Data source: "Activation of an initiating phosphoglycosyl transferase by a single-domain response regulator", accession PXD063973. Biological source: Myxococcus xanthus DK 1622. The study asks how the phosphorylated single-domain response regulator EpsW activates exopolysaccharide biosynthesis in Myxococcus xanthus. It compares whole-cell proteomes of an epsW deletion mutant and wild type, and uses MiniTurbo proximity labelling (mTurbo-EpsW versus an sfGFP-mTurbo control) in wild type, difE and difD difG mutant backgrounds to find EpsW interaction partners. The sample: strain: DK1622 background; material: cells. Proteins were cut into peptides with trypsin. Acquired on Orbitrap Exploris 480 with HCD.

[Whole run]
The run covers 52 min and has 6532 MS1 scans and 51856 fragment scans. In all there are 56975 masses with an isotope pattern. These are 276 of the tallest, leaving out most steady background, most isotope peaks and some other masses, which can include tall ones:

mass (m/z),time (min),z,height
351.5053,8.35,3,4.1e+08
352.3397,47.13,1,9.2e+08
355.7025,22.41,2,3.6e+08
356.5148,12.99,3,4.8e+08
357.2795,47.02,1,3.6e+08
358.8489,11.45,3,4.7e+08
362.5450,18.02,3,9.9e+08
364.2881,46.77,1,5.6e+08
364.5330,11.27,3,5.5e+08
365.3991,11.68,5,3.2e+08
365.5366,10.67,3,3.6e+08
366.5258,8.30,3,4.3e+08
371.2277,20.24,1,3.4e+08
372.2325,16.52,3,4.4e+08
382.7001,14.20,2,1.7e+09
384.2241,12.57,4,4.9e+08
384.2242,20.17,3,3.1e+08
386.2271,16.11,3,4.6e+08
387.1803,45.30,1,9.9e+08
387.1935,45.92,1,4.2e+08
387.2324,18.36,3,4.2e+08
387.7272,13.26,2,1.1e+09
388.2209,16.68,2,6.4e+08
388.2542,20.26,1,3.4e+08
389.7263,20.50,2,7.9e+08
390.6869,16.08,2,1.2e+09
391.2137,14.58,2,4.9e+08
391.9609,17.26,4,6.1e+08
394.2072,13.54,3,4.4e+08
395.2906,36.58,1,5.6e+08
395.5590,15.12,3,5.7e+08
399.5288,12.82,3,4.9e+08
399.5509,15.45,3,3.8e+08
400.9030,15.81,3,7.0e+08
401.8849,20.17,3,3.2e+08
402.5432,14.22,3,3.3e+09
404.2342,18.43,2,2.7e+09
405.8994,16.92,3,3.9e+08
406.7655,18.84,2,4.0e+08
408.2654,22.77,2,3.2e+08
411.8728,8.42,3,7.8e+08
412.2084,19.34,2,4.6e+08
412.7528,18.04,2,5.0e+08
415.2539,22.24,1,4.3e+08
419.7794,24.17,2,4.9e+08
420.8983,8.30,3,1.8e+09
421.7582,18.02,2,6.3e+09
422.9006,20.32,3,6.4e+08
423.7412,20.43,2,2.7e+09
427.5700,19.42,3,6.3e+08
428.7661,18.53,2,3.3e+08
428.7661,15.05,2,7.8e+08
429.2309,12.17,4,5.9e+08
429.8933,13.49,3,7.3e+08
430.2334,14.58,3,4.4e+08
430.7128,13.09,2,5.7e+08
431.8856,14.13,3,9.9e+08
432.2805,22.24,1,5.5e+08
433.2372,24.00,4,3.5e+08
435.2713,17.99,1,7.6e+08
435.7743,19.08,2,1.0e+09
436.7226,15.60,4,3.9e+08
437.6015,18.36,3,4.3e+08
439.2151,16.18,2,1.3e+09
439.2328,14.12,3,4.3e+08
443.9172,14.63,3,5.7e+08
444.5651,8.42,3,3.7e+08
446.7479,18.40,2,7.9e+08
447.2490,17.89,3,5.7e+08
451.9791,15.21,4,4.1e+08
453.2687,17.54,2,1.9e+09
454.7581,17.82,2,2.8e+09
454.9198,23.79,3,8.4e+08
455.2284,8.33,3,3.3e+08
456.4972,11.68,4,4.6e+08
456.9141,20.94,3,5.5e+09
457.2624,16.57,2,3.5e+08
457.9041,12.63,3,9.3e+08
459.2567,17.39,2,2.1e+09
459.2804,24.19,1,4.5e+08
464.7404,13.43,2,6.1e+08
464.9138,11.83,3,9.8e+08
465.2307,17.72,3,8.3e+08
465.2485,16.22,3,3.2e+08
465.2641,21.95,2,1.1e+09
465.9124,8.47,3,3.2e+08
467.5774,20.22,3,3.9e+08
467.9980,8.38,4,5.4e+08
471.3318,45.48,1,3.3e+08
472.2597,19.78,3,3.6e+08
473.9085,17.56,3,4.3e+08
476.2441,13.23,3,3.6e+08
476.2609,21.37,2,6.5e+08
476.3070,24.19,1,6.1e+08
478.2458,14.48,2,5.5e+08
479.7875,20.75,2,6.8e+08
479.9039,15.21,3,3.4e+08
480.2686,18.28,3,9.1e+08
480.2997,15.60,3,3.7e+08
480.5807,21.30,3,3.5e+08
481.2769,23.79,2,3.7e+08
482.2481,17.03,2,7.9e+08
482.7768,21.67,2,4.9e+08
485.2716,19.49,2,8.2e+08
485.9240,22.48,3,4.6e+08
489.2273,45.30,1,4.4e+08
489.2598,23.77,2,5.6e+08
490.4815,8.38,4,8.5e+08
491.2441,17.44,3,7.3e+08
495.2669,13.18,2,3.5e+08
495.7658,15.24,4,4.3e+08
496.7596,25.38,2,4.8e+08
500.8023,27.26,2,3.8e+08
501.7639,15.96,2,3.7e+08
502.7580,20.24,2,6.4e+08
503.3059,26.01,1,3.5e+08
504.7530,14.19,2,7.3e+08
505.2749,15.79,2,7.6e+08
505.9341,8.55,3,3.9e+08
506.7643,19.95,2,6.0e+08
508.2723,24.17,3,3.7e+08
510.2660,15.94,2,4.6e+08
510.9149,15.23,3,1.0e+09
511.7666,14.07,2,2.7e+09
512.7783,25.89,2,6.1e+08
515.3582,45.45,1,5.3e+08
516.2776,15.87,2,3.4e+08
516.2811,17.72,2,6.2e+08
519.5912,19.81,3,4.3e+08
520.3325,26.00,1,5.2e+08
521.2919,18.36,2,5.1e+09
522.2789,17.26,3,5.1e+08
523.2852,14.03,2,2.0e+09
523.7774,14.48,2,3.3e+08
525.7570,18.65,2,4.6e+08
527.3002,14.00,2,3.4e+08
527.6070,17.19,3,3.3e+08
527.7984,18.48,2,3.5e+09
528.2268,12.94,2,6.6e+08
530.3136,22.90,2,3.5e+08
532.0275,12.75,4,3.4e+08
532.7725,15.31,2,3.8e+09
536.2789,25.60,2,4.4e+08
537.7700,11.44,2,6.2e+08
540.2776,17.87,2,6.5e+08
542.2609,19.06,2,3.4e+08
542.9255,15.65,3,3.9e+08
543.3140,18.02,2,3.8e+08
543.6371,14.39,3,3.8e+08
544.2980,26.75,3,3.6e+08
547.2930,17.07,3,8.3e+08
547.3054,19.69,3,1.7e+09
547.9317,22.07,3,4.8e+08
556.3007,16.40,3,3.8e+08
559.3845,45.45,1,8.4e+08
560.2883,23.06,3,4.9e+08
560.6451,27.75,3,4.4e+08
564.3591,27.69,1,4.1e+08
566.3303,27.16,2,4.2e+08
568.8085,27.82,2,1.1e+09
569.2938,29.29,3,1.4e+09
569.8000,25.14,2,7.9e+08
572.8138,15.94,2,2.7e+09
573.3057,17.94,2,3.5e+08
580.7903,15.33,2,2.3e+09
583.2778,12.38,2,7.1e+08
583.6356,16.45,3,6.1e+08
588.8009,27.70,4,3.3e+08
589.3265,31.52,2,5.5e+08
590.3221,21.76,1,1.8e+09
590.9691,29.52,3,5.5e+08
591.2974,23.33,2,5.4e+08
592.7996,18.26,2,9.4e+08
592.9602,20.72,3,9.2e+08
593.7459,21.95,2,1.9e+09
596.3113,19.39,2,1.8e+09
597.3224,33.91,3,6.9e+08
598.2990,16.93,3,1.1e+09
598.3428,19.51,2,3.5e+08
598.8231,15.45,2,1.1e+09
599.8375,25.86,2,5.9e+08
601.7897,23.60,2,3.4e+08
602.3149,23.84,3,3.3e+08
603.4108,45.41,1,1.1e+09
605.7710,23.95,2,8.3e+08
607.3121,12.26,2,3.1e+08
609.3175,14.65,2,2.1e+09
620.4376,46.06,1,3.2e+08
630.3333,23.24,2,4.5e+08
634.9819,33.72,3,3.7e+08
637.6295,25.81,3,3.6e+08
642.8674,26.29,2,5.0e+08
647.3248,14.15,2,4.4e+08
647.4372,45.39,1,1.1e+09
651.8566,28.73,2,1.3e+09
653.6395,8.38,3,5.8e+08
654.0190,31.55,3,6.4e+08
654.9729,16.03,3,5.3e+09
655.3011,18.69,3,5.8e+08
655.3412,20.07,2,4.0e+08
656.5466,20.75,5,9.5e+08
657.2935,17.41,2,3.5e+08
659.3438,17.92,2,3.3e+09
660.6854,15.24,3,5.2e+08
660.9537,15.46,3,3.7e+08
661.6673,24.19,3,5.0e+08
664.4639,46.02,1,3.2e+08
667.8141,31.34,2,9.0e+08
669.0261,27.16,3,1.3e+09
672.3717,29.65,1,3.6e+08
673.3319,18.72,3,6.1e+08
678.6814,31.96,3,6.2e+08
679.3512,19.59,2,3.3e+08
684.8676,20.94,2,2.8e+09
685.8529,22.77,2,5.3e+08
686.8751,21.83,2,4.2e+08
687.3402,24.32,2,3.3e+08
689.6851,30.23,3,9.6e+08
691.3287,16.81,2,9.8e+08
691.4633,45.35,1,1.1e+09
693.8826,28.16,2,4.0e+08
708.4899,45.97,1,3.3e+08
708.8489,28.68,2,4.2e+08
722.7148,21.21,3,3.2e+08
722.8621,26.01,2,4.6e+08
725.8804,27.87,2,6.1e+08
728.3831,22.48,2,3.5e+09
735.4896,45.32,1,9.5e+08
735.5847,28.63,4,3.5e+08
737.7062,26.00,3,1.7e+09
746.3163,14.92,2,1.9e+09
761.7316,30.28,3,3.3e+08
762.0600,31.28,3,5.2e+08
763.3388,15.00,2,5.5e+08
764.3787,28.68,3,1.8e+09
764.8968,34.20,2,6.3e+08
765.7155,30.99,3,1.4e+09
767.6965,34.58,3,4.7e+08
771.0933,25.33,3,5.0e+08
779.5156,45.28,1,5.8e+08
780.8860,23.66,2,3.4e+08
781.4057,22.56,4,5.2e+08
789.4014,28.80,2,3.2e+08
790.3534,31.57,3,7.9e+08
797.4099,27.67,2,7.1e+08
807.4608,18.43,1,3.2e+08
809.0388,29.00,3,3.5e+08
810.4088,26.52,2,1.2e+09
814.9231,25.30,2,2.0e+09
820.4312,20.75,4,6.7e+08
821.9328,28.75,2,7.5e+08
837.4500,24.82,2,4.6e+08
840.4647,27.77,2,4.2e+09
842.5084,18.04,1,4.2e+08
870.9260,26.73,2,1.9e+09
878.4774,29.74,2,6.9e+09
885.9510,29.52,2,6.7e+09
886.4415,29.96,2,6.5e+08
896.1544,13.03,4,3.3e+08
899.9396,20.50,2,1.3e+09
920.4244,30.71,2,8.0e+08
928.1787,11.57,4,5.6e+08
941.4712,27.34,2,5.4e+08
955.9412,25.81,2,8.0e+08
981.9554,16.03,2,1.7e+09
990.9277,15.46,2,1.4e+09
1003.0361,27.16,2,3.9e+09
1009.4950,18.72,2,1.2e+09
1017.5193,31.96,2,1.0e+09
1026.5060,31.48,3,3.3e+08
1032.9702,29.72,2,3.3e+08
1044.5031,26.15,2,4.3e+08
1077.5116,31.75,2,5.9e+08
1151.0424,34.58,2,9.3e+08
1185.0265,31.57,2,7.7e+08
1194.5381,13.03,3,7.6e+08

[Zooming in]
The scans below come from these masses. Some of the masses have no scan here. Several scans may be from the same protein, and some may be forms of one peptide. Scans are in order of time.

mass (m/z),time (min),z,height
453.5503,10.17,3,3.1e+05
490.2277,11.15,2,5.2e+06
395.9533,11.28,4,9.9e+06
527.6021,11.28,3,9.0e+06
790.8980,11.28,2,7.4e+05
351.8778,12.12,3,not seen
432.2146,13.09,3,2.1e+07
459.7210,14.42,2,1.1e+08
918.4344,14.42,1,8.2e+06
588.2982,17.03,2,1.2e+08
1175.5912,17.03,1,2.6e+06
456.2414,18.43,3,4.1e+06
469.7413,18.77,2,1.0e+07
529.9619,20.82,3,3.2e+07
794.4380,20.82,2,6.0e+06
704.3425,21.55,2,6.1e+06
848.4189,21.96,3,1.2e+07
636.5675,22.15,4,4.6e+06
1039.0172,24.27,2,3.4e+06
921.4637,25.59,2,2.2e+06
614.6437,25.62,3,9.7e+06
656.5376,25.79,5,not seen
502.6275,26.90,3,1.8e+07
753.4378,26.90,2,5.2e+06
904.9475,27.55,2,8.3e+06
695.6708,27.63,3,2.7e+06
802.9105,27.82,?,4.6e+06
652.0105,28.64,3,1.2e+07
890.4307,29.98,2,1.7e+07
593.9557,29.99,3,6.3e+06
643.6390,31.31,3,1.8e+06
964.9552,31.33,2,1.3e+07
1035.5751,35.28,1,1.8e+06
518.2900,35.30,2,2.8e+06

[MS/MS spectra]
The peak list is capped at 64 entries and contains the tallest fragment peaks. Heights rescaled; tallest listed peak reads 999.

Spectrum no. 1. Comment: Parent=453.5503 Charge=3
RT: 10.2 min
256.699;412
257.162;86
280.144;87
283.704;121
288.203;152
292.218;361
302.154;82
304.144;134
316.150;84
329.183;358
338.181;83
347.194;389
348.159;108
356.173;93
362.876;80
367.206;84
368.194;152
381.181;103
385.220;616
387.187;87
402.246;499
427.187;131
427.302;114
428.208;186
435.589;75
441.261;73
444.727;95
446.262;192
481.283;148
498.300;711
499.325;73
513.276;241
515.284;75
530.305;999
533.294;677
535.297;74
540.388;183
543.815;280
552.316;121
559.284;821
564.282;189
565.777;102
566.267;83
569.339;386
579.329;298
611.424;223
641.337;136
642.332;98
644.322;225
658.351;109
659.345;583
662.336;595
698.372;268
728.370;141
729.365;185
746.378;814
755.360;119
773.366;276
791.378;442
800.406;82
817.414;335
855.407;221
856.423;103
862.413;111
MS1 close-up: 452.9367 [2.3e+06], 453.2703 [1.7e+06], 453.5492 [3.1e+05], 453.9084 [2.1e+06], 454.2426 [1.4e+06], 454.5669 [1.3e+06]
Assigned peaks: y2 (338.181) | y4 (564.282) | y7 (855.407) | y7^2 (428.208) | b3 (316.150)
Peptide candidates:
1. LDSSTPGHPEYR (very low)
Protein: Transketolase (tkt, Q1CVV7), if the peptide is right

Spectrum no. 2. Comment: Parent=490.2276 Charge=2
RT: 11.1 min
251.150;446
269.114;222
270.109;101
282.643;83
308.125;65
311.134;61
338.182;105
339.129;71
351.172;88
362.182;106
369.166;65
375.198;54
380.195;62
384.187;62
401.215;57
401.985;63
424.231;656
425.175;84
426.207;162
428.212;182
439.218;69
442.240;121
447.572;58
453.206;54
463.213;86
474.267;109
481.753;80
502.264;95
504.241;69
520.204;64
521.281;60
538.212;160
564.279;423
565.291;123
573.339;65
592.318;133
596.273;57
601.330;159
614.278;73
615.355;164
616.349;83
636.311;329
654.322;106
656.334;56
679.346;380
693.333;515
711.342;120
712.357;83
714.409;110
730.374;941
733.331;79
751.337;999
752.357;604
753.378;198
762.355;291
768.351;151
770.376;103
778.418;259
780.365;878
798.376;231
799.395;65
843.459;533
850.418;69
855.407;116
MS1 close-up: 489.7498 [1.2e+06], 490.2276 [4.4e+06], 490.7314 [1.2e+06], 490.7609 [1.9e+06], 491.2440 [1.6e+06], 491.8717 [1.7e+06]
Assigned peaks: y2 (269.114) | y5 (538.212) | y7 (751.337) | b4 (442.240) | b6 (654.322) | b7 (711.342) | b8 (798.376) | y3-18 (308.125) | y5-18 (520.204) | y7-18 (733.331) | b4-18 (424.231) | b5-18 (521.281) | b6-18 (636.311) | b7-18 (693.333) | b8-18 (780.365) | a8 (770.376) | internal-PDG (270.109) | internal-GRPD (426.207)
Peptide candidates:
1. EVGRPDGSY (high)
Protein: Large ribosomal subunit protein uL14 (rplN, Q1D765)

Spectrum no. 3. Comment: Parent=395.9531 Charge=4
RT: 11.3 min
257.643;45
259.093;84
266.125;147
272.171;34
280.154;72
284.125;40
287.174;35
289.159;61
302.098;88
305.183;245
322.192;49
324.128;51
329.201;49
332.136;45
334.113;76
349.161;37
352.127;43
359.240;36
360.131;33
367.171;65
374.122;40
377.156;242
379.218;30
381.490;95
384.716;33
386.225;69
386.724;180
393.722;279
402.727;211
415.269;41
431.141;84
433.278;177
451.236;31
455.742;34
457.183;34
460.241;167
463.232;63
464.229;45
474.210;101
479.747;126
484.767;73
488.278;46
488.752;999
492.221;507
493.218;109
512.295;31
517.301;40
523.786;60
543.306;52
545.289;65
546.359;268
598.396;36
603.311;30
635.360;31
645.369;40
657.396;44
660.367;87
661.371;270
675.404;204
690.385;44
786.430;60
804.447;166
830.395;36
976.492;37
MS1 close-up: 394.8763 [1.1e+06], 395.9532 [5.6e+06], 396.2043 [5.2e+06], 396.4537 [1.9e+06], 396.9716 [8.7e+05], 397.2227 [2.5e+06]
Assigned peaks: y3 (305.183) | y4 (433.278) | y5 (546.359) | y6 (675.404) | y7 (804.447) | y7^2 (402.727) | y8^2 (460.241) | y9 (976.492) | y9^2 (488.752) | y10^2 (545.289) | b3 (266.125) | b5 (492.221) | y3-18 (287.174) | y4-18 (415.269) | y6-18 (657.396) | y6-18^2 (329.201) | y7-18 (786.430) | y7-18^2 (393.722) | y8-18^2 (451.236) | y9-18^2 (479.747) | b4-18 (377.156) | b5-18 (474.210) | a5 (464.229) | internal-EE (259.093) | internal-GEP (284.125) | internal-GDE (302.098) | internal-HGE (324.128) | internal-DEE (374.122) | internal-GDEE (431.141)
Peptide candidates:
1. AHGEPLGDEEIKGTK (high)
Protein: Transketolase (tkt, Q1CVV7)

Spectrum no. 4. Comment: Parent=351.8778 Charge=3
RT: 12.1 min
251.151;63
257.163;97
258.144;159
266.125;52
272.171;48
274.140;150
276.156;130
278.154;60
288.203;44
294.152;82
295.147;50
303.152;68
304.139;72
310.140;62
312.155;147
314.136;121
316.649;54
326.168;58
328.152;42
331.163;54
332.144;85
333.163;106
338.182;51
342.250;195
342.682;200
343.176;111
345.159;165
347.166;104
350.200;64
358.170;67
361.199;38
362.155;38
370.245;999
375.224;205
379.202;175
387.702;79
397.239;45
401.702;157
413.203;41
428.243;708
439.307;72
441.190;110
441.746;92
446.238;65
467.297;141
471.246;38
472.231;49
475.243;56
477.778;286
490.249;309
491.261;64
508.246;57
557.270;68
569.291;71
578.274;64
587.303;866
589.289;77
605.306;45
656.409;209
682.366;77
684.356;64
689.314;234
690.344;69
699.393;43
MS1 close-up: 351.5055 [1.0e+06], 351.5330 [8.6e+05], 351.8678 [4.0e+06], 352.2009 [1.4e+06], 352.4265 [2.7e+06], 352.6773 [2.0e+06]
Assigned peaks: y2 (272.171) | y6 (699.393) | y6^2 (350.200) | y8^2 (428.243) | y9^2 (477.778) | y6-17 (682.366)
Peptide candidates:
1. VVGVGVDRPR (fairly high)
Protein: Glycosyl transferase, group 1 (MXAN_5333, Q1D1J0)
Probable co-eluting peptide: KAGLPPDVEK, 3+, precursor 351.87. Ions: b3 (257.163) | y2 (276.156) | b4 (370.245) | y3 (375.224) | b5 (467.297) | y4 (490.249) | y5 (587.303) | y6 (684.356)

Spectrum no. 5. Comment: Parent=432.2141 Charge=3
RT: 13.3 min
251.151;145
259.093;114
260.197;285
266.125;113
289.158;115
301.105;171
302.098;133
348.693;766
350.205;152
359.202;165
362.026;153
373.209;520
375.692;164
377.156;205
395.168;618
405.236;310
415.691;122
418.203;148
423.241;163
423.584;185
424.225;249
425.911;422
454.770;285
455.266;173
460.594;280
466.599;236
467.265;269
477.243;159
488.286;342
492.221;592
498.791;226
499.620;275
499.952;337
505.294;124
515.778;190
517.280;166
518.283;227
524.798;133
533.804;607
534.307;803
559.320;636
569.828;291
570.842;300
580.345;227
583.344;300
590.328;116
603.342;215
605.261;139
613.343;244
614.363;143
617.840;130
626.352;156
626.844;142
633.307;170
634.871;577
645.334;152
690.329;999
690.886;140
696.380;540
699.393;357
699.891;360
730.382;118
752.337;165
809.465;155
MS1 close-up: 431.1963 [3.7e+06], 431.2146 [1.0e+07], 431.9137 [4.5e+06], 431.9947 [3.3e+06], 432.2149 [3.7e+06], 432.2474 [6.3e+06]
Against scan 3, the neutral mass is about 286.16 Da lighter. Shared peaks include scan 3's b3 and b5. Moved by the same mass: scan 3's y5 to 260.197 (y2 here), y7 to 518.283 (y4 here), y9 to 690.329 (y6 here).
Assigned peaks: y2 (260.197) | y4 (518.283) | y5 (633.307) | y6 (690.329) | b3 (266.125) | b4 (395.168) | b5 (492.221) | b4-18 (377.156)
Peptide candidates:
1. AHGEPLGDEEIK (high)
Protein: Transketolase (tkt, Q1CVV7)
Probable co-eluting peptide: QVGTVIHAGANVK, 3+, precursor 431.91. Ions: y5 (488.286) | y6 (559.320) | y7 (696.380) | y8 (809.465)

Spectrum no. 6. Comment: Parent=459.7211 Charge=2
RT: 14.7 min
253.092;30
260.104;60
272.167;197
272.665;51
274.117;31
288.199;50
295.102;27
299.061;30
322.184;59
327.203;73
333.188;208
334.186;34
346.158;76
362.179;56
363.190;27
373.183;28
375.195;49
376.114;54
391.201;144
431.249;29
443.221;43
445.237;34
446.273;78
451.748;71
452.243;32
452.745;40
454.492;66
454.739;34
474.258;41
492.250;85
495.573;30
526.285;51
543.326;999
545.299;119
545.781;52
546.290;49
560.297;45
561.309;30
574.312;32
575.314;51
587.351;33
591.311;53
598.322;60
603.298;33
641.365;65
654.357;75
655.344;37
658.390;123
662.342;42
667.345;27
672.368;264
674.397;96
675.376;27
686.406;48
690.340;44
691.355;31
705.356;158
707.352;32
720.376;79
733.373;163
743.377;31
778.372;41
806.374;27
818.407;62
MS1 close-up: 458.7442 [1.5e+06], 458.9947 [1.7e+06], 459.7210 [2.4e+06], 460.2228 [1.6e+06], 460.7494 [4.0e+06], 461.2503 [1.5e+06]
Assigned peaks: y3 (333.188) | y4 (446.273) | y5 (543.326) | y5^2 (272.167) | y6 (672.368) | b3 (376.114) | y6-18 (654.357) | y6-17 (655.344)
Peptide candidates:
1. DMEPIGTR (high)
Protein: Large ribosomal subunit protein uL14 (rplN, Q1D765)

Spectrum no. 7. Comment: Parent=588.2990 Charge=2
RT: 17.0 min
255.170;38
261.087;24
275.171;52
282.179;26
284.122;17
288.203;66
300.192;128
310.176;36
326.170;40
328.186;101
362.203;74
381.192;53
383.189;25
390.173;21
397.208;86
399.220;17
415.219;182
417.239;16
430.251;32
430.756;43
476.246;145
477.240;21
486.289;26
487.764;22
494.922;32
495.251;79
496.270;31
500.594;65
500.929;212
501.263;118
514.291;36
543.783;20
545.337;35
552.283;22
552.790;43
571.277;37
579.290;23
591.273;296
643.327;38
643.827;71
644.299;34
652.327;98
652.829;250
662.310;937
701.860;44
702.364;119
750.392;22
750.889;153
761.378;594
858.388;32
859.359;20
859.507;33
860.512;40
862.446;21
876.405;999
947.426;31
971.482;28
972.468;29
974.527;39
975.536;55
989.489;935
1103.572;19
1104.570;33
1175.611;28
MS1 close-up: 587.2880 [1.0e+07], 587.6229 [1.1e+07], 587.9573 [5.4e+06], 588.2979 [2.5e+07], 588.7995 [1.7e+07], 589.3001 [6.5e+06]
Assigned peaks: y3 (275.171) | y4 (362.203) | y5 (476.246) | y6 (591.273) | y7 (662.310) | y8 (761.378) | y8^2 (381.192) | y9 (876.405) | y10 (989.489) | y10^2 (495.251) | b3 (300.192) | b4 (415.219) | b5 (514.291) | y7-18 (644.299) | y9-18 (858.388) | y10-18 (971.482) | y10-17 (972.468) | b3-18 (282.179) | b4-18 (397.208) | a5 (486.289) | prec-18^2 (579.290) | internal-VLD (328.186)
Peptide candidates:
1. SVLDVADNSGAK (high)
Protein: Large ribosomal subunit protein uL14 (rplN, Q1D765)

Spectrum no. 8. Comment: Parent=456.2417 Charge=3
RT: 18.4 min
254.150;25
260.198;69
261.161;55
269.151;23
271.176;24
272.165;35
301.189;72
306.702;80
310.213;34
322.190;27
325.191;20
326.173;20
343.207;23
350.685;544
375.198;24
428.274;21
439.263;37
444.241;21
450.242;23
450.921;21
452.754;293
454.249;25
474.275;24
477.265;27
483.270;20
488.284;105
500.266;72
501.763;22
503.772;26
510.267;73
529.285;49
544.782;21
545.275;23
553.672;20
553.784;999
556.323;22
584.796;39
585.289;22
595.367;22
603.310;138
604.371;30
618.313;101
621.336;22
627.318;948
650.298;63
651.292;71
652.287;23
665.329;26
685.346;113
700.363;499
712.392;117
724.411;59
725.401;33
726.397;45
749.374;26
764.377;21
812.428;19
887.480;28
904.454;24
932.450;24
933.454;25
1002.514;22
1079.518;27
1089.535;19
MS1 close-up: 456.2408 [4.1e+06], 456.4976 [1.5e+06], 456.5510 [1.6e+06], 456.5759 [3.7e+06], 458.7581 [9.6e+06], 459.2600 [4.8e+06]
Assigned peaks: y5^2 (306.702) | y7^2 (452.754) | y8^2 (510.267) | y9^2 (553.784) | y10^2 (627.318) | b2 (261.161) | b9 (1079.518) | y2-17 (271.176) | y4-17 (439.263) | y5-17 (595.367) | y6-17 (724.411) | y7-17 (887.480) | y7-17^2 (444.241) | y9-17 (1089.535) | y9-18^2 (544.782) | y9-17^2 (545.275) | y10-18^2 (618.313) | prec-18^3 (450.242)
Peptide candidates:
1. IFSDYERPAIR (high)
Protein: Transketolase (tkt, Q1CVV7)

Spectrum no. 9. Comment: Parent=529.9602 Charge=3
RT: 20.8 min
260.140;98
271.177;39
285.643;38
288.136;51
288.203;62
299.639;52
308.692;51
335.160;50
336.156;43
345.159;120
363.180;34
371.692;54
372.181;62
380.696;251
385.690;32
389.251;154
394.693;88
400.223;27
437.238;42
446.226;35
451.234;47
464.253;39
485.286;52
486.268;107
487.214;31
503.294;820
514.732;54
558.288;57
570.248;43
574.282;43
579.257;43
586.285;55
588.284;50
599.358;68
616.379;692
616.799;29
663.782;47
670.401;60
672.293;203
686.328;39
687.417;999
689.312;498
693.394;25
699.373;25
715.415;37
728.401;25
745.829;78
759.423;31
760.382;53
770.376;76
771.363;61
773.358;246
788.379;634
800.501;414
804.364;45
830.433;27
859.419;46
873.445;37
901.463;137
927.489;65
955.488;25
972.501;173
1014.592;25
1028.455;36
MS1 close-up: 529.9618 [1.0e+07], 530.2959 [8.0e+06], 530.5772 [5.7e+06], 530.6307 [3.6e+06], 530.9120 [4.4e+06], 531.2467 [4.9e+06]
Assigned peaks: y2 (288.203) | y3 (389.251) | y4 (503.294) | y5 (616.379) | y5^2 (308.692) | y6 (687.417) | y7 (800.501) | y9 (1014.592) | y12^2 (693.394) | b4 (446.226) | b5 (574.282) | b6 (689.312) | b6^2 (345.159) | b7 (788.379) | b7^2 (394.693) | b8 (901.463) | b8^2 (451.234) | b9 (972.501) | y2-17 (271.177) | y4-18 (485.286) | y4-17 (486.268) | y5-17 (599.358) | b6-18^2 (336.156) | b7-18 (770.376) | b7-18^2 (385.690) | a7 (760.382) | internal-AINT (400.223) | internal-DKQD (487.214)
Peptide candidates:
1. TTDKQDVLAINTIR (high)
Protein: Transketolase (tkt, Q1CVV7)

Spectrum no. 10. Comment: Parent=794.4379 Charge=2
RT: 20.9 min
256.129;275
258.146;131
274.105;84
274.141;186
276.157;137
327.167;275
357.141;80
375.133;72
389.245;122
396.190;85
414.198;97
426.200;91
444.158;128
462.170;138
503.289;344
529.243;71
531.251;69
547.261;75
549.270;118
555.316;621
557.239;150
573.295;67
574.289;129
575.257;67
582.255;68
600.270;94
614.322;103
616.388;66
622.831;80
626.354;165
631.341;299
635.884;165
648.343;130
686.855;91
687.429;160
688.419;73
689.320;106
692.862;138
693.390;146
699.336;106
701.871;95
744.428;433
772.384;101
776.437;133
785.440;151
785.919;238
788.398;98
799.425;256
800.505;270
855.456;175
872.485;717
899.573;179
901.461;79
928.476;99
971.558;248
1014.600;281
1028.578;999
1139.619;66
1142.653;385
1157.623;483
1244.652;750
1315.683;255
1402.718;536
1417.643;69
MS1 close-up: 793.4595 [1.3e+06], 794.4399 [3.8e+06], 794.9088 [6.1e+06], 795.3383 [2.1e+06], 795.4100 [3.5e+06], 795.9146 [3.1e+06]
The same neutral mass as scan 9, in a different charge state and at about the same time. Shared peaks include that scan's b8, y3, y4, y5, y6, y7, y9 and y12^2.
Assigned peaks: y3 (389.245) | y4 (503.289) | y5 (616.388) | y6 (687.429) | y7 (800.505) | y8 (899.573) | y9 (1014.600) | y10 (1142.653) | y11^2 (635.884) | y12^2 (693.390) | b5 (574.289) | b6 (689.320) | b7 (788.398) | b8 (901.461) | prec-18^2 (785.440) | prec-17^2 (785.919)
Peptide candidates:
1. TTDKQDVLAINTIR (high)
Protein: Transketolase (tkt, Q1CVV7)
Probable co-eluting peptide: SVSASEGVQLQNLEK, 2+, precursor 794.91. Ions: b3 (274.141) | y2 (276.157) | y5 (631.341) | y6 (744.428) | y7 (872.485) | y8 (971.558) | y9 (1028.578) | y10 (1157.623) | y11 (1244.652) | y13 (1402.718)

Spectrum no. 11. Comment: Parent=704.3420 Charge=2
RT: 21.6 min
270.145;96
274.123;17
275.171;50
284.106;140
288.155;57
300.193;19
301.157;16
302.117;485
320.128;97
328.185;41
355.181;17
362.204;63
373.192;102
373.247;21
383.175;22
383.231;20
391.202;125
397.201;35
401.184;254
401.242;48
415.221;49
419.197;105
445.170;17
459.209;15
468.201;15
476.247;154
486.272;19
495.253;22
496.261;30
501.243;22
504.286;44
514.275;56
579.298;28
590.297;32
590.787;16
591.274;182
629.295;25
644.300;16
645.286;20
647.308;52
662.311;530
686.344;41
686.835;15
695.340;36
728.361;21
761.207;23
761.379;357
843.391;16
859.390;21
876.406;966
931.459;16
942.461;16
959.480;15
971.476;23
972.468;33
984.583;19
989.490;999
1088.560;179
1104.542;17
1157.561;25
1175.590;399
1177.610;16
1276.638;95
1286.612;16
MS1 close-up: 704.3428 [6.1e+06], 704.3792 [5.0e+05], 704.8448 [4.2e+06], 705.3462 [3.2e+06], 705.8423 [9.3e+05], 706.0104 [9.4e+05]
Relative to scan 7, this peptide measures about 232.09 Da heavier. Recurring here: that scan's y4, y5, y6, y7, y8, y9, y10 and y10^2. Shifted by that mass: that scan's b4 to 647.308 (b6 here).
Assigned peaks: y3 (275.171) | y4 (362.204) | y5 (476.247) | y6 (591.274) | y7 (662.311) | y8 (761.379) | y9 (876.406) | y10 (989.490) | y10^2 (495.253) | y11 (1088.560) | y12 (1175.590) | y13 (1276.638) | b3 (320.128) | b4 (419.197) | b6 (647.308) | y7-18 (644.300) | y7-17 (645.286) | y10-18 (971.476) | y10-17 (972.468) | y12-18^2 (579.298) | b3-18 (302.117) | b4-18 (401.184) | b5-18 (514.275) | b6-18 (629.295) | b7-18 (728.361) | a4 (391.202) | prec-18^2 (695.340) | internal-TSV-18 (270.145) | internal-TSV (288.155) | internal-SVL (300.193) | internal-VLD (328.185) | internal-TSVL (401.242) | internal-SVLD (415.221)
Peptide candidates:
1. MTSVLDVADNSGAK (high)
Protein: Large ribosomal subunit protein uL14 (rplN, Q1D765)

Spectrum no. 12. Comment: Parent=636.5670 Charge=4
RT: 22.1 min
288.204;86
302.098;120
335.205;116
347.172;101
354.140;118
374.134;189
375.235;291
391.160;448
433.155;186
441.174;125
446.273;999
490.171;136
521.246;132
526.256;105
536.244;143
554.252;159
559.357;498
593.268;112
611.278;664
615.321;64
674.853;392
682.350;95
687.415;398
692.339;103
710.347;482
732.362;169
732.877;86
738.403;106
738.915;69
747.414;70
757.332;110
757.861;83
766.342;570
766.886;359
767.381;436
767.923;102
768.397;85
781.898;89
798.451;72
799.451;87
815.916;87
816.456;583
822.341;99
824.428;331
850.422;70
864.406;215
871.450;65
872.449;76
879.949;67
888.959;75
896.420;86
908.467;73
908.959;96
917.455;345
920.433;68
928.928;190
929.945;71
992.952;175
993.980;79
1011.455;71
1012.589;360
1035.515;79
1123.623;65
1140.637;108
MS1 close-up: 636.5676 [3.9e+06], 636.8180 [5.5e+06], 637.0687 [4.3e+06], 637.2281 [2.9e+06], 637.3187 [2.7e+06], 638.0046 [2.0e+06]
Assigned peaks: y2 (288.204) | y3 (375.235) | y4 (446.273) | y5 (559.357) | y6 (687.415) | y7 (816.456) | y9 (1012.589) | y10 (1140.637) | y13^2 (738.403) | y15^2 (824.428) | y16^2 (888.959) | y17^2 (917.455) | b3 (354.140) | b4 (441.174) | b5 (554.252) | b6 (611.278) | b7 (710.347) | b8 (767.381) | b9 (896.420) | b10 (1011.455) | b15^2 (766.342) | b17^2 (864.406) | b18^2 (928.928) | b19^2 (992.952) | y6-18^2 (335.205) | y7-18 (798.451) | y10-17 (1123.623) | y15-17^2 (815.916) | y16-18^2 (879.949) | y17-18^2 (908.467) | y17-17^2 (908.959) | b5-18 (536.244) | b6-18 (593.268) | b7-18 (692.339) | b15-18^2 (757.332) | a7 (682.350) | internal-GED (302.098)
Peptide candidates:
1. THDSIGVGEDGPTHQPVEQLASLR (high)
Protein: Transketolase (tkt, Q1CVV7)

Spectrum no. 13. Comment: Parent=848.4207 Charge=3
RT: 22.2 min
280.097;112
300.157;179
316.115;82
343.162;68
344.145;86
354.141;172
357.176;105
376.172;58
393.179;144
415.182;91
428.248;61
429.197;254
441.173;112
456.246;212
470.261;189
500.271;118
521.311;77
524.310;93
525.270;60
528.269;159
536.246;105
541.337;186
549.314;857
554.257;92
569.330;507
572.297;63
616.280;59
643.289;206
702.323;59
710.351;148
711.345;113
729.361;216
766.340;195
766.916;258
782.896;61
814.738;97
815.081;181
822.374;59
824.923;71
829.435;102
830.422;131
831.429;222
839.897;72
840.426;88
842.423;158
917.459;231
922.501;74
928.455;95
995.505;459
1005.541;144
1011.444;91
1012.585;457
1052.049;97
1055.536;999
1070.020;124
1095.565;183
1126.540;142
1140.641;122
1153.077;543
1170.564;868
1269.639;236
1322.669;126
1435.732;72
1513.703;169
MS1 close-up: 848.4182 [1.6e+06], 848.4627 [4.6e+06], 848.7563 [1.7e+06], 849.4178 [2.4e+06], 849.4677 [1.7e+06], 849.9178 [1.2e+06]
Same neutral mass as scan 12, in a different charge state and at about the same time. The peaks in common include that scan's b4, b5, b7, b10, b15^2, y9, y10 and y17^2.
Assigned peaks: y9 (1012.585) | y10 (1140.641) | y14^2 (766.916) | y17^2 (917.459) | y19^2 (995.505) | y20^2 (1052.049) | y21^2 (1095.565) | y22^2 (1153.077) | y23^3 (814.738) | b3 (354.141) | b4 (441.173) | b5 (554.257) | b7 (710.351) | b10 (1011.444) | b14^2 (702.323) | b15^2 (766.340) | y5-18 (541.337) | b5-18 (536.246) | prec-18^3 (842.423) | internal-GVGE (343.162) | internal-VEQ (357.176) | internal-VEQL (470.261)
Peptide candidates:
1. THDSIGVGEDGPTHQPVEQLASLR (fairly high)
Protein: Transketolase (tkt, Q1CVV7)

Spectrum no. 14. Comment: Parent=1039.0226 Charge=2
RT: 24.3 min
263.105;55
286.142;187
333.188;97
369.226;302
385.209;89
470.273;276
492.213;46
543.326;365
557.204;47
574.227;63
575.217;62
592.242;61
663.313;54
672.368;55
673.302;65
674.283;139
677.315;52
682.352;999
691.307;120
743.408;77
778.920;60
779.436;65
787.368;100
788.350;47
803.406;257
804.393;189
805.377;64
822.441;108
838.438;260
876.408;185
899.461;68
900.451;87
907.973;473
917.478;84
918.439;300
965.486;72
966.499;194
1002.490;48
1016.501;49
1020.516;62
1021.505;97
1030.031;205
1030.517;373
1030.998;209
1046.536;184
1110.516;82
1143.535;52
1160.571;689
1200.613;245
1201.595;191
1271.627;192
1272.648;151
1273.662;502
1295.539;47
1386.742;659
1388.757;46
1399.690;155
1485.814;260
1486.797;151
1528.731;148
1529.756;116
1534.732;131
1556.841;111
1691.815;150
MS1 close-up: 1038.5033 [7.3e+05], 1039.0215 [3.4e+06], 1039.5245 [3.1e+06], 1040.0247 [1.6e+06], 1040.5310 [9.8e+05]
Against scan 6, the neutral mass is about 1158.60 Da heavier. Recurring here: that scan's y3, y5 and y6. Moved by the same mass: that scan's b3 to 1534.732 (b14 here).
Assigned peaks: y3 (333.188) | y5 (543.326) | y6 (672.368) | y7 (803.406) | y8 (918.439) | y9 (1046.536) | y10 (1160.571) | y11 (1273.662) | y12 (1386.742) | y13 (1485.814) | y13^2 (743.408) | y14 (1556.841) | y14^2 (778.920) | y15^2 (822.441) | y17^2 (907.973) | y18^2 (965.486) | b2 (263.105) | b6 (592.242) | b7 (691.307) | b8 (804.393) | b9 (917.478) | b14 (1534.732) | y10-17 (1143.535) | b6-18 (574.227) | b6-17 (575.217) | b7-18 (673.302) | b7-17 (674.283) | b8-17 (787.368) | b9-18 (899.461) | b9-17 (900.451) | a7 (663.313) | prec-18^2 (1030.031) | prec-17^2 (1030.517)
Peptide candidates:
1. FDGNSAVLINKDMEPIGTR (high)
Protein: Large ribosomal subunit protein uL14 (rplN, Q1D765)

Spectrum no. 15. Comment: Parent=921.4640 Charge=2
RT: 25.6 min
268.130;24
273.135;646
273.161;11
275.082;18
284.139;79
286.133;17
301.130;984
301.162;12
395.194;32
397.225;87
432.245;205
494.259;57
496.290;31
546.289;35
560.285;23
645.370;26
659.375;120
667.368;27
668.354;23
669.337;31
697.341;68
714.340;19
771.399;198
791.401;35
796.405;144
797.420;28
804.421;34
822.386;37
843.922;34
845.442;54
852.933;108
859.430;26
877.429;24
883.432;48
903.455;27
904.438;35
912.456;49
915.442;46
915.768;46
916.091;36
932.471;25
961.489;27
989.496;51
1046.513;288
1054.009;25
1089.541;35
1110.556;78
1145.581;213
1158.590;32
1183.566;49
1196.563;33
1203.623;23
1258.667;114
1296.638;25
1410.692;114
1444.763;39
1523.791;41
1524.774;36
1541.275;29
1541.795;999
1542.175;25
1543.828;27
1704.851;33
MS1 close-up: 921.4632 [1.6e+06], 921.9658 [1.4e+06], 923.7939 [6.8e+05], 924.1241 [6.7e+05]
Assigned peaks: y4 (432.245) | y5 (546.289) | y6 (659.375) | y8 (845.442) | y9 (932.471) | y10 (989.496) | y11 (1046.513) | y12 (1145.581) | y13 (1258.667) | y14 (1444.763) | y15 (1541.795) | y15^2 (771.399) | y16 (1704.851) | y16^2 (852.933) | b2 (301.130) | b5 (697.341) | b6 (796.405) | b11 (1183.566) | b12 (1296.638) | b13 (1410.692) | y9-17 (915.442) | y15-18 (1523.791) | y15-17 (1524.774) | y16-18^2 (843.922) | a2 (273.135) | prec-18^2 (912.456) | internal-PW (284.139) | internal-PWL (397.225) | internal-PWLV (496.290) | internal-YPWL (560.285)
Peptide candidates:
1. HYPWLVGGSADLNPSTK (high)
Protein: Transketolase (tkt, Q1CVV7)

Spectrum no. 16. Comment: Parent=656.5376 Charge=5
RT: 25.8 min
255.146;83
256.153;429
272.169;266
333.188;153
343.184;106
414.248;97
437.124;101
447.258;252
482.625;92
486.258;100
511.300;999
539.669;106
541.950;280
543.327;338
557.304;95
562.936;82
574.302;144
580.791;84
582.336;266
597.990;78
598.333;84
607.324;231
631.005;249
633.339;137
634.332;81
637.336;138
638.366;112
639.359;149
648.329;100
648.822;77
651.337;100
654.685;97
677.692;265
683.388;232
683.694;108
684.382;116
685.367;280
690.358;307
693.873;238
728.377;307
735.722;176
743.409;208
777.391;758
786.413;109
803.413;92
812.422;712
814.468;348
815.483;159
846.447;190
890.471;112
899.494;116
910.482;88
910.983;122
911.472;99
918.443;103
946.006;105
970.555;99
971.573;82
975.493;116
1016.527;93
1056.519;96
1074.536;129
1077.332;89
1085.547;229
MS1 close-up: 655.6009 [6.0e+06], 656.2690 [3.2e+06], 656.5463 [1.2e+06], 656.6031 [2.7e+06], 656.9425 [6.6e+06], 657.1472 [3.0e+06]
Against scan 14, this peptide measures about 1201.62 Da heavier. Shared peaks include that scan's y3, y5, y7, y8 and y13^2.
Assigned peaks: y3 (333.188) | y5 (543.327) | y5^2 (272.169) | y7 (803.413) | y8 (918.443) | y10^2 (580.791) | y11^2 (637.336) | y12^2 (693.873) | y13^2 (743.409) | y20^3 (735.722) | b10 (1074.536) | y12-17^2 (685.367) | b10-18 (1056.519)
Peptide candidates:
1. EVGRPDGSYIKFDGNSAVLINKDMEPIGTR (fairly high)
Protein: Large ribosomal subunit protein uL14 (rplN, Q1D765)
Probable co-eluting peptide: RGQGPETTIVHHAAPAPVAASVGVEYTAPAAPR, 5+, precursor 656.55. Ions: y4 (414.248) | y5 (511.300) | y6 (582.336) | y7 (683.388) | y8 (846.447) | y9 (975.493)

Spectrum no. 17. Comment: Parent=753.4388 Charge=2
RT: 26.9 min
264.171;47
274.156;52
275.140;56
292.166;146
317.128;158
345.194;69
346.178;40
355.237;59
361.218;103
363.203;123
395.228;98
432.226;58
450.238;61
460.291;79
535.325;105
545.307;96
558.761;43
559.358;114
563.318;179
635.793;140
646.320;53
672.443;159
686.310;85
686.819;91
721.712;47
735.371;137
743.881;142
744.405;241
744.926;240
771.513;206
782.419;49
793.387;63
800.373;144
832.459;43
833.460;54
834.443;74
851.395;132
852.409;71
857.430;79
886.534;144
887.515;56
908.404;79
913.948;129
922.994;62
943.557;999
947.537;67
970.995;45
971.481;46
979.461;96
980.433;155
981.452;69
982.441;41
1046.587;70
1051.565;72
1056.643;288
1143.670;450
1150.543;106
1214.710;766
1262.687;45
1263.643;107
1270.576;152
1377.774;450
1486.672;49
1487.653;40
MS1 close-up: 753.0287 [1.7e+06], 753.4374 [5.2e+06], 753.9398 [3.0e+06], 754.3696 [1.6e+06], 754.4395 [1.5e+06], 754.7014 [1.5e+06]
Assigned peaks: y3 (361.218) | y4 (460.291) | y5 (559.358) | y6 (672.443) | y7 (771.513) | y8 (886.534) | y9 (943.557) | y10 (1056.643) | y11 (1143.670) | y12 (1214.710) | y13 (1377.774) | b2 (292.166) | b3 (363.203) | b4 (450.238) | b5 (563.318) | b7 (735.371) | b8 (834.443) | b9 (947.537) | b10 (1046.587) | b2-18 (274.156) | b2-17 (275.140) | b3-18 (345.194) | b3-17 (346.178) | b4-18 (432.226) | b5-18 (545.307) | a2 (264.171) | a5 (535.325) | prec-17^2 (744.926)
Peptide candidates:
1. KYASIGDVIVVSVR (high)
Protein: Large ribosomal subunit protein uL14 (rplN, Q1D765)
Probable co-eluting peptide: QLLGLEGGGMSDLSK, 2+, precursor 752.89. Ions: b3 (355.237) | y9 (851.395) | y10 (980.433) | y12 (1150.543)

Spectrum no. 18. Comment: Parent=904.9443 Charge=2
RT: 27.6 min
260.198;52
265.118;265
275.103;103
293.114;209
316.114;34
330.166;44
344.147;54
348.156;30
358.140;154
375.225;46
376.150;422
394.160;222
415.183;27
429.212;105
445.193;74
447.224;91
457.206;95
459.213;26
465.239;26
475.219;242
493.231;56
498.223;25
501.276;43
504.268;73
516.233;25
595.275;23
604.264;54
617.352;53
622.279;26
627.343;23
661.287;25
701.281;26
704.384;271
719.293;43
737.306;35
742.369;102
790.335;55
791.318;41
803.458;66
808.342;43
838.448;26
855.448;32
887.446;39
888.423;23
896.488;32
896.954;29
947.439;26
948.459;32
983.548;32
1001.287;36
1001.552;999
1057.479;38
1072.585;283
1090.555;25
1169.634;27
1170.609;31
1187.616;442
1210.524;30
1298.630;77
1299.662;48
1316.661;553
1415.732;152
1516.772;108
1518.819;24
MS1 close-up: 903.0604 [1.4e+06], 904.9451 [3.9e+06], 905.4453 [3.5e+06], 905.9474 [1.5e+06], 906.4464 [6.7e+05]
Assigned peaks: y2 (260.198) | y3 (375.225) | y4 (504.268) | y5 (617.352) | y6 (704.384) | y7 (803.458) | y9 (1001.552) | y9^2 (501.276) | y10 (1072.585) | y11 (1187.616) | y12 (1316.661) | y13 (1415.732) | y14 (1516.772) | b2 (293.114) | b3 (394.160) | b4 (493.231) | b5 (622.279) | b6 (737.306) | b7 (808.342) | y9-18 (983.548) | b2-18 (275.103) | b3-18 (376.150) | b4-18 (475.219) | b5-18 (604.264) | b6-18 (719.293) | b7-18 (790.335) | a2 (265.118) | a4 (465.239) | internal-EDA (316.114) | internal-TVE (330.166) | internal-VED (344.147) | internal-VEDA (415.183) | internal-TVED (445.193)
Peptide candidates:
1. EYTVEDAPTVSLEDIK (high)
Protein: Transketolase (tkt, Q1CVV7)

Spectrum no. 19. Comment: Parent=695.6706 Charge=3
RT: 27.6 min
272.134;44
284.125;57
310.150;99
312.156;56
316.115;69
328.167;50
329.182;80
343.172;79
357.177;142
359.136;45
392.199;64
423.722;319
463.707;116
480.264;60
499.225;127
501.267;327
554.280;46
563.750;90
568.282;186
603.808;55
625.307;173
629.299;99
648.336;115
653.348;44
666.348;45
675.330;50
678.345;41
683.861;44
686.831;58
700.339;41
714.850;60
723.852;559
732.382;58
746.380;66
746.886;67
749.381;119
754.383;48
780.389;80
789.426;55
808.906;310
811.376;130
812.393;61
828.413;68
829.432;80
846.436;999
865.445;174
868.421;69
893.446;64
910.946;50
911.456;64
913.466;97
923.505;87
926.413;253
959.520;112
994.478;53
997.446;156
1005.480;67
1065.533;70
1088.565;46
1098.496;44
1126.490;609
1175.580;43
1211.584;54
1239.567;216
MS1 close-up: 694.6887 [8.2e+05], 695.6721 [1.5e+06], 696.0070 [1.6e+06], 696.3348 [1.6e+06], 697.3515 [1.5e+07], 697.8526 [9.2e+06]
Assigned peaks: y5 (501.267) | y6 (648.336) | y7 (749.381) | y8 (846.436) | y8^2 (423.722) | y9 (959.520) | y9^2 (480.264) | y10 (1088.565) | b2 (272.134) | b3 (343.172) | b5 (568.282) | b6 (625.307) | b7 (811.376) | b8 (926.413) | b8^2 (463.707) | b9 (997.446) | b9^2 (499.225) | b10 (1126.490) | b10^2 (563.750) | b11 (1239.567) | y12-17^2 (629.299) | a10 (1098.496) | a11 (1211.584) | internal-DAP (284.125) | internal-DAE (316.115) | internal-GWD (359.136)
Peptide candidates:
1. RDAPQGWDAELPTFPADAK (high)
Protein: Transketolase (tkt, Q1CVV7)

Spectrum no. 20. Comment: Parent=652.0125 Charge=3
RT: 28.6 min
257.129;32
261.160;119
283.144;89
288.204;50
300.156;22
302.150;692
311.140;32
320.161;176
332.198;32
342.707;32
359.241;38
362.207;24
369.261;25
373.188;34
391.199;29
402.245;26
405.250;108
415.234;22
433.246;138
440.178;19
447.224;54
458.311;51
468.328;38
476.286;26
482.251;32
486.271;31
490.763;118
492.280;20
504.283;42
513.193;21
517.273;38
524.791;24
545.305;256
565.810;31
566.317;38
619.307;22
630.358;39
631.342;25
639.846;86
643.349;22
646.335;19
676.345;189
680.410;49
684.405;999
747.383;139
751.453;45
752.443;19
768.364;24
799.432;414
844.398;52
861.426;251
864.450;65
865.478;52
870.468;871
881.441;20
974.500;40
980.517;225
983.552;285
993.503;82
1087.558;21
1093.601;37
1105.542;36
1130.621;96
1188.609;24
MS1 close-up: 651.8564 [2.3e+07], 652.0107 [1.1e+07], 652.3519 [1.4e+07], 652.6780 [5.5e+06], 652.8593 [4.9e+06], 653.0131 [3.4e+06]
Assigned peaks: y2 (288.204) | y3 (359.241) | y5 (545.305) | y6 (676.345) | y7 (747.383) | y8 (861.426) | b3 (369.261) | b4 (468.328) | b6 (680.410) | b7 (751.453) | b8^2 (433.246) | b9 (980.517) | b9^2 (490.763) | b10 (1093.601) | b12^2 (639.846) | y8-17 (844.398) | b6-17^2 (332.198) | b9-17^2 (482.251) | prec-17^3 (646.335) | internal-PDAND (513.193)
Peptide candidates:
1. VLRVPDANDLNAMGEALR (high)
Protein: Transketolase (tkt, Q1CVV7)
Probable co-eluting peptide: ATFIADPEGIIR, 2+, precursor 651.86. Ions: b3 (320.161) | y4 (458.311) | b5 (504.283) | b6 (619.307) | y6 (684.405) | y7 (799.432) | y8 (870.468) | y9 (983.552) | y10 (1130.621)

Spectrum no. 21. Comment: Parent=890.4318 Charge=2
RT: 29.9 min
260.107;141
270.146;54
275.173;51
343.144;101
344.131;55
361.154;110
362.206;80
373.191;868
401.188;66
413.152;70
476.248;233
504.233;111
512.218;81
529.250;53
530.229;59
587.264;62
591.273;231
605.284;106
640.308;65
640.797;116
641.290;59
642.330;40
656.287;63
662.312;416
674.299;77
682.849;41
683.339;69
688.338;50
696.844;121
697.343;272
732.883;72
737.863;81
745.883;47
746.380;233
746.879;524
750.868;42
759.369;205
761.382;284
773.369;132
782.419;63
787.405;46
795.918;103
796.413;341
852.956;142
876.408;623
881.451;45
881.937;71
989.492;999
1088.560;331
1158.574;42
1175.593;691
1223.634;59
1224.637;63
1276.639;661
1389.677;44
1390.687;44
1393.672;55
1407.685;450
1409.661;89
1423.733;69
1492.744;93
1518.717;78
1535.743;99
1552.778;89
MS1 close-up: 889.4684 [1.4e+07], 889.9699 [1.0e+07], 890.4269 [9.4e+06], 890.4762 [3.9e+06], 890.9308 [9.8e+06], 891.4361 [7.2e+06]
Compared with scan 11, the neutral mass is about 372.18 Da heavier. Shared peaks include that scan's y6, y7, y8, y9, y10, y11, y12 and y13.
Assigned peaks: y3 (275.173) | y4 (362.206) | y5 (476.248) | y6 (591.273) | y7 (662.312) | y8 (761.382) | y9 (876.408) | y10 (989.492) | y11 (1088.560) | y12 (1175.593) | y13 (1276.639) | y14 (1407.685) | y15 (1535.743) | b3 (373.191) | b4 (504.233) | b5 (605.284) | y12-17 (1158.574) | y14-18 (1389.677) | y15-17 (1518.717) | y15-18^2 (759.369) | b5-18 (587.264) | b6-18 (674.299) | b7-18 (773.369) | internal-QM (260.107) | internal-QMT-18 (343.144) | internal-QMT (361.154) | y14-18 isotope (1390.687)
Peptide candidates:
1. MIQMTSVLDVADNSGAK (high)
Protein: Large ribosomal subunit protein uL14 (rplN, Q1D765)

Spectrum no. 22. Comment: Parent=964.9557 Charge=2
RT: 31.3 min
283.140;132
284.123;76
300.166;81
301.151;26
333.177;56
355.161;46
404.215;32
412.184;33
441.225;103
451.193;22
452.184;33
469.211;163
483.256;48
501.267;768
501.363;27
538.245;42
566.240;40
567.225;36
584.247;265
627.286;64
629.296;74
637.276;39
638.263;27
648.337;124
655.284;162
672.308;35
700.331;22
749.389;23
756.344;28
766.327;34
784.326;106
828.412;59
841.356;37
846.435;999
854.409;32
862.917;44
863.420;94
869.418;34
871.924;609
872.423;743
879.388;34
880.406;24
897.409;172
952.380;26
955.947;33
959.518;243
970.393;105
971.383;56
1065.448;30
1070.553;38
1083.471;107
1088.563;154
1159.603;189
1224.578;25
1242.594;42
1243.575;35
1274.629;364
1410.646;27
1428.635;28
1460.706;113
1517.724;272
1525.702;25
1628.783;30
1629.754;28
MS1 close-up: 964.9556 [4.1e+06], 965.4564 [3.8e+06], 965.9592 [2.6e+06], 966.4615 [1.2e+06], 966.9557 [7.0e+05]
Against scan 19, this peptide measures about 156.09 Da lighter. Shared peaks include scan 19's y5, y6, y7, y8, y9 and y10. Shifted by that mass: scan 19's b5 to 412.184 (b4 here), b6 to 469.211 (b5 here), b7 to 655.284 (b6 here), b9 to 841.356 (b8 here), b10 to 970.393 (b9 here).
Assigned peaks: y3 (333.177) | y4 (404.215) | y5 (501.267) | y6 (648.337) | y7 (749.389) | y8 (846.435) | y9 (959.518) | y10 (1088.563) | y11 (1159.603) | y12 (1274.629) | y13 (1460.706) | y14 (1517.724) | y16^2 (871.924) | b3 (284.123) | b4 (412.184) | b5 (469.211) | b6 (655.284) | b8 (841.356) | b9 (970.393) | b10 (1083.471) | b13 (1428.635) | b14 (1525.702) | y5-18 (483.256) | y10-18 (1070.553) | y12-17^2 (629.296) | y15-17 (1628.783) | y16-18^2 (862.917) | y16-17^2 (863.420) | b5-18 (451.193) | b5-17 (452.184) | b6-18 (637.276) | b6-17 (638.263) | b9-18 (952.380) | b13-18 (1410.646) | a6 (627.286) | prec-18^2 (955.947) | internal-PQG (283.140) | internal-PADA (355.161) | internal-PQGWD (584.247) | y16^2 isotope (872.423)
Peptide candidates:
1. DAPQGWDAELPTFPADAK (high)
Protein: Transketolase (tkt, Q1CVV7)

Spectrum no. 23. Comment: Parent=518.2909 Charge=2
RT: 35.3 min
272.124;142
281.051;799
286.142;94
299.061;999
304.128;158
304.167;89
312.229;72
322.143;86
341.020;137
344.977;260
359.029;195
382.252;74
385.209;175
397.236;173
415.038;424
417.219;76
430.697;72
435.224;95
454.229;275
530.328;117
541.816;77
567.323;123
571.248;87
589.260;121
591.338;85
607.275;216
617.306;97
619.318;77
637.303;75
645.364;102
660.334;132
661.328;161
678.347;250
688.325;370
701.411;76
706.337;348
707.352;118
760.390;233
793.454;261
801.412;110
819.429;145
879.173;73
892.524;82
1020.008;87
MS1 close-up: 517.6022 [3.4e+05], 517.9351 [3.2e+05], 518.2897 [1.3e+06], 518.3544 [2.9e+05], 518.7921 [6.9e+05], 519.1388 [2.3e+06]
Assigned peaks: b3 (322.143) | b4 (435.224) | b6 (607.275) | b7 (706.337) | b8 (819.429) | y3-18 (312.229) | b3-18 (304.128) | b4-18 (417.219) | b6-18 (589.260) | b7-18 (688.325) | b8-18 (801.412) | a7 (678.347) | internal-GDV (272.124) | internal-IGD (286.142) | internal-IGDV (385.209)
Peptide candidates:
1. YASIGDVIVV (high)
Protein: Large ribosomal subunit protein uL14 (rplN, Q1D765)

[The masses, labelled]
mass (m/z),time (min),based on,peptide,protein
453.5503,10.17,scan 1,LDSSTPGHPEYR (only a guess),"tkt, if the peptide is right"
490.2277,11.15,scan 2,EVGRPDGSY,rplN
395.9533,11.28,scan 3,AHGEPLGDEEIKGTK,tkt
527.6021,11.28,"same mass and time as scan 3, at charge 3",AHGEPLGDEEIKGTK,tkt
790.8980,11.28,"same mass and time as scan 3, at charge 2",AHGEPLGDEEIKGTK,tkt
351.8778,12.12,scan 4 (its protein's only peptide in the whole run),VVGVGVDRPR,"Glycosyl transferase, group 1 (Q1D1J0) (rests on one peptide)"
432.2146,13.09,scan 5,AHGEPLGDEEIK,tkt
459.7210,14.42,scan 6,DMEPIGTR,rplN
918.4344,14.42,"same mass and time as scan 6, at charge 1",DMEPIGTR,rplN
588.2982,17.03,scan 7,SVLDVADNSGAK,rplN
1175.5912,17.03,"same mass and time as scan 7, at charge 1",SVLDVADNSGAK,rplN
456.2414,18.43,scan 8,IFSDYERPAIR,tkt
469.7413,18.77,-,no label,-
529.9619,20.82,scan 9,TTDKQDVLAINTIR,tkt
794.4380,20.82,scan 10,TTDKQDVLAINTIR,tkt
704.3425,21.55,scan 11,MTSVLDVADNSGAK,rplN
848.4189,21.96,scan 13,THDSIGVGEDGPTHQPVEQLASLR,tkt
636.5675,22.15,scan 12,THDSIGVGEDGPTHQPVEQLASLR,tkt
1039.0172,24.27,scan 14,FDGNSAVLINKDMEPIGTR,rplN
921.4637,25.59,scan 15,HYPWLVGGSADLNPSTK,tkt
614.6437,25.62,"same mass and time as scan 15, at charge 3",HYPWLVGGSADLNPSTK,tkt
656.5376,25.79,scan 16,EVGRPDGSYIKFDGNSAVLINKDMEPIGTR,rplN
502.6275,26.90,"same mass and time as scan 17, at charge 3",KYASIGDVIVVSVR,rplN
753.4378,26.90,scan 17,KYASIGDVIVVSVR,rplN
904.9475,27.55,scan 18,EYTVEDAPTVSLEDIK,tkt
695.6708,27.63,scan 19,RDAPQGWDAELPTFPADAK,tkt
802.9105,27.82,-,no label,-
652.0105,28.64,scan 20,VLRVPDANDLNAMGEALR,tkt
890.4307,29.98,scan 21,MIQMTSVLDVADNSGAK,rplN
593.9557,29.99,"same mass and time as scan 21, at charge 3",MIQMTSVLDVADNSGAK,rplN
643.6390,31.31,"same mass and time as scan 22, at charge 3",DAPQGWDAELPTFPADAK,tkt
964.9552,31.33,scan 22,DAPQGWDAELPTFPADAK,tkt
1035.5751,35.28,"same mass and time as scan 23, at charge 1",YASIGDVIVV,rplN
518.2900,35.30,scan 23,YASIGDVIVV,rplN

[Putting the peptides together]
- Scans 2, 6, 7, 11, 14, 16, 17, 21 and 23: 9 peptides of Large ribosomal subunit protein uL14 (rplN, Q1D765). These scans cover residues 1-17, 31-44 and 68-97 of its 122 residues.
- Scans 3, 5, 8, 9, 10, 12, 13, 15, 18, 19, 20 and 22: 10 peptides of Transketolase (tkt, Q1CVV7). These scans cover residues 2-15, 89-104, 228-245, 276-290, 350-368, 386-402, 451-461 and 475-498 of its 687 residues. Scan 1 may belong here too.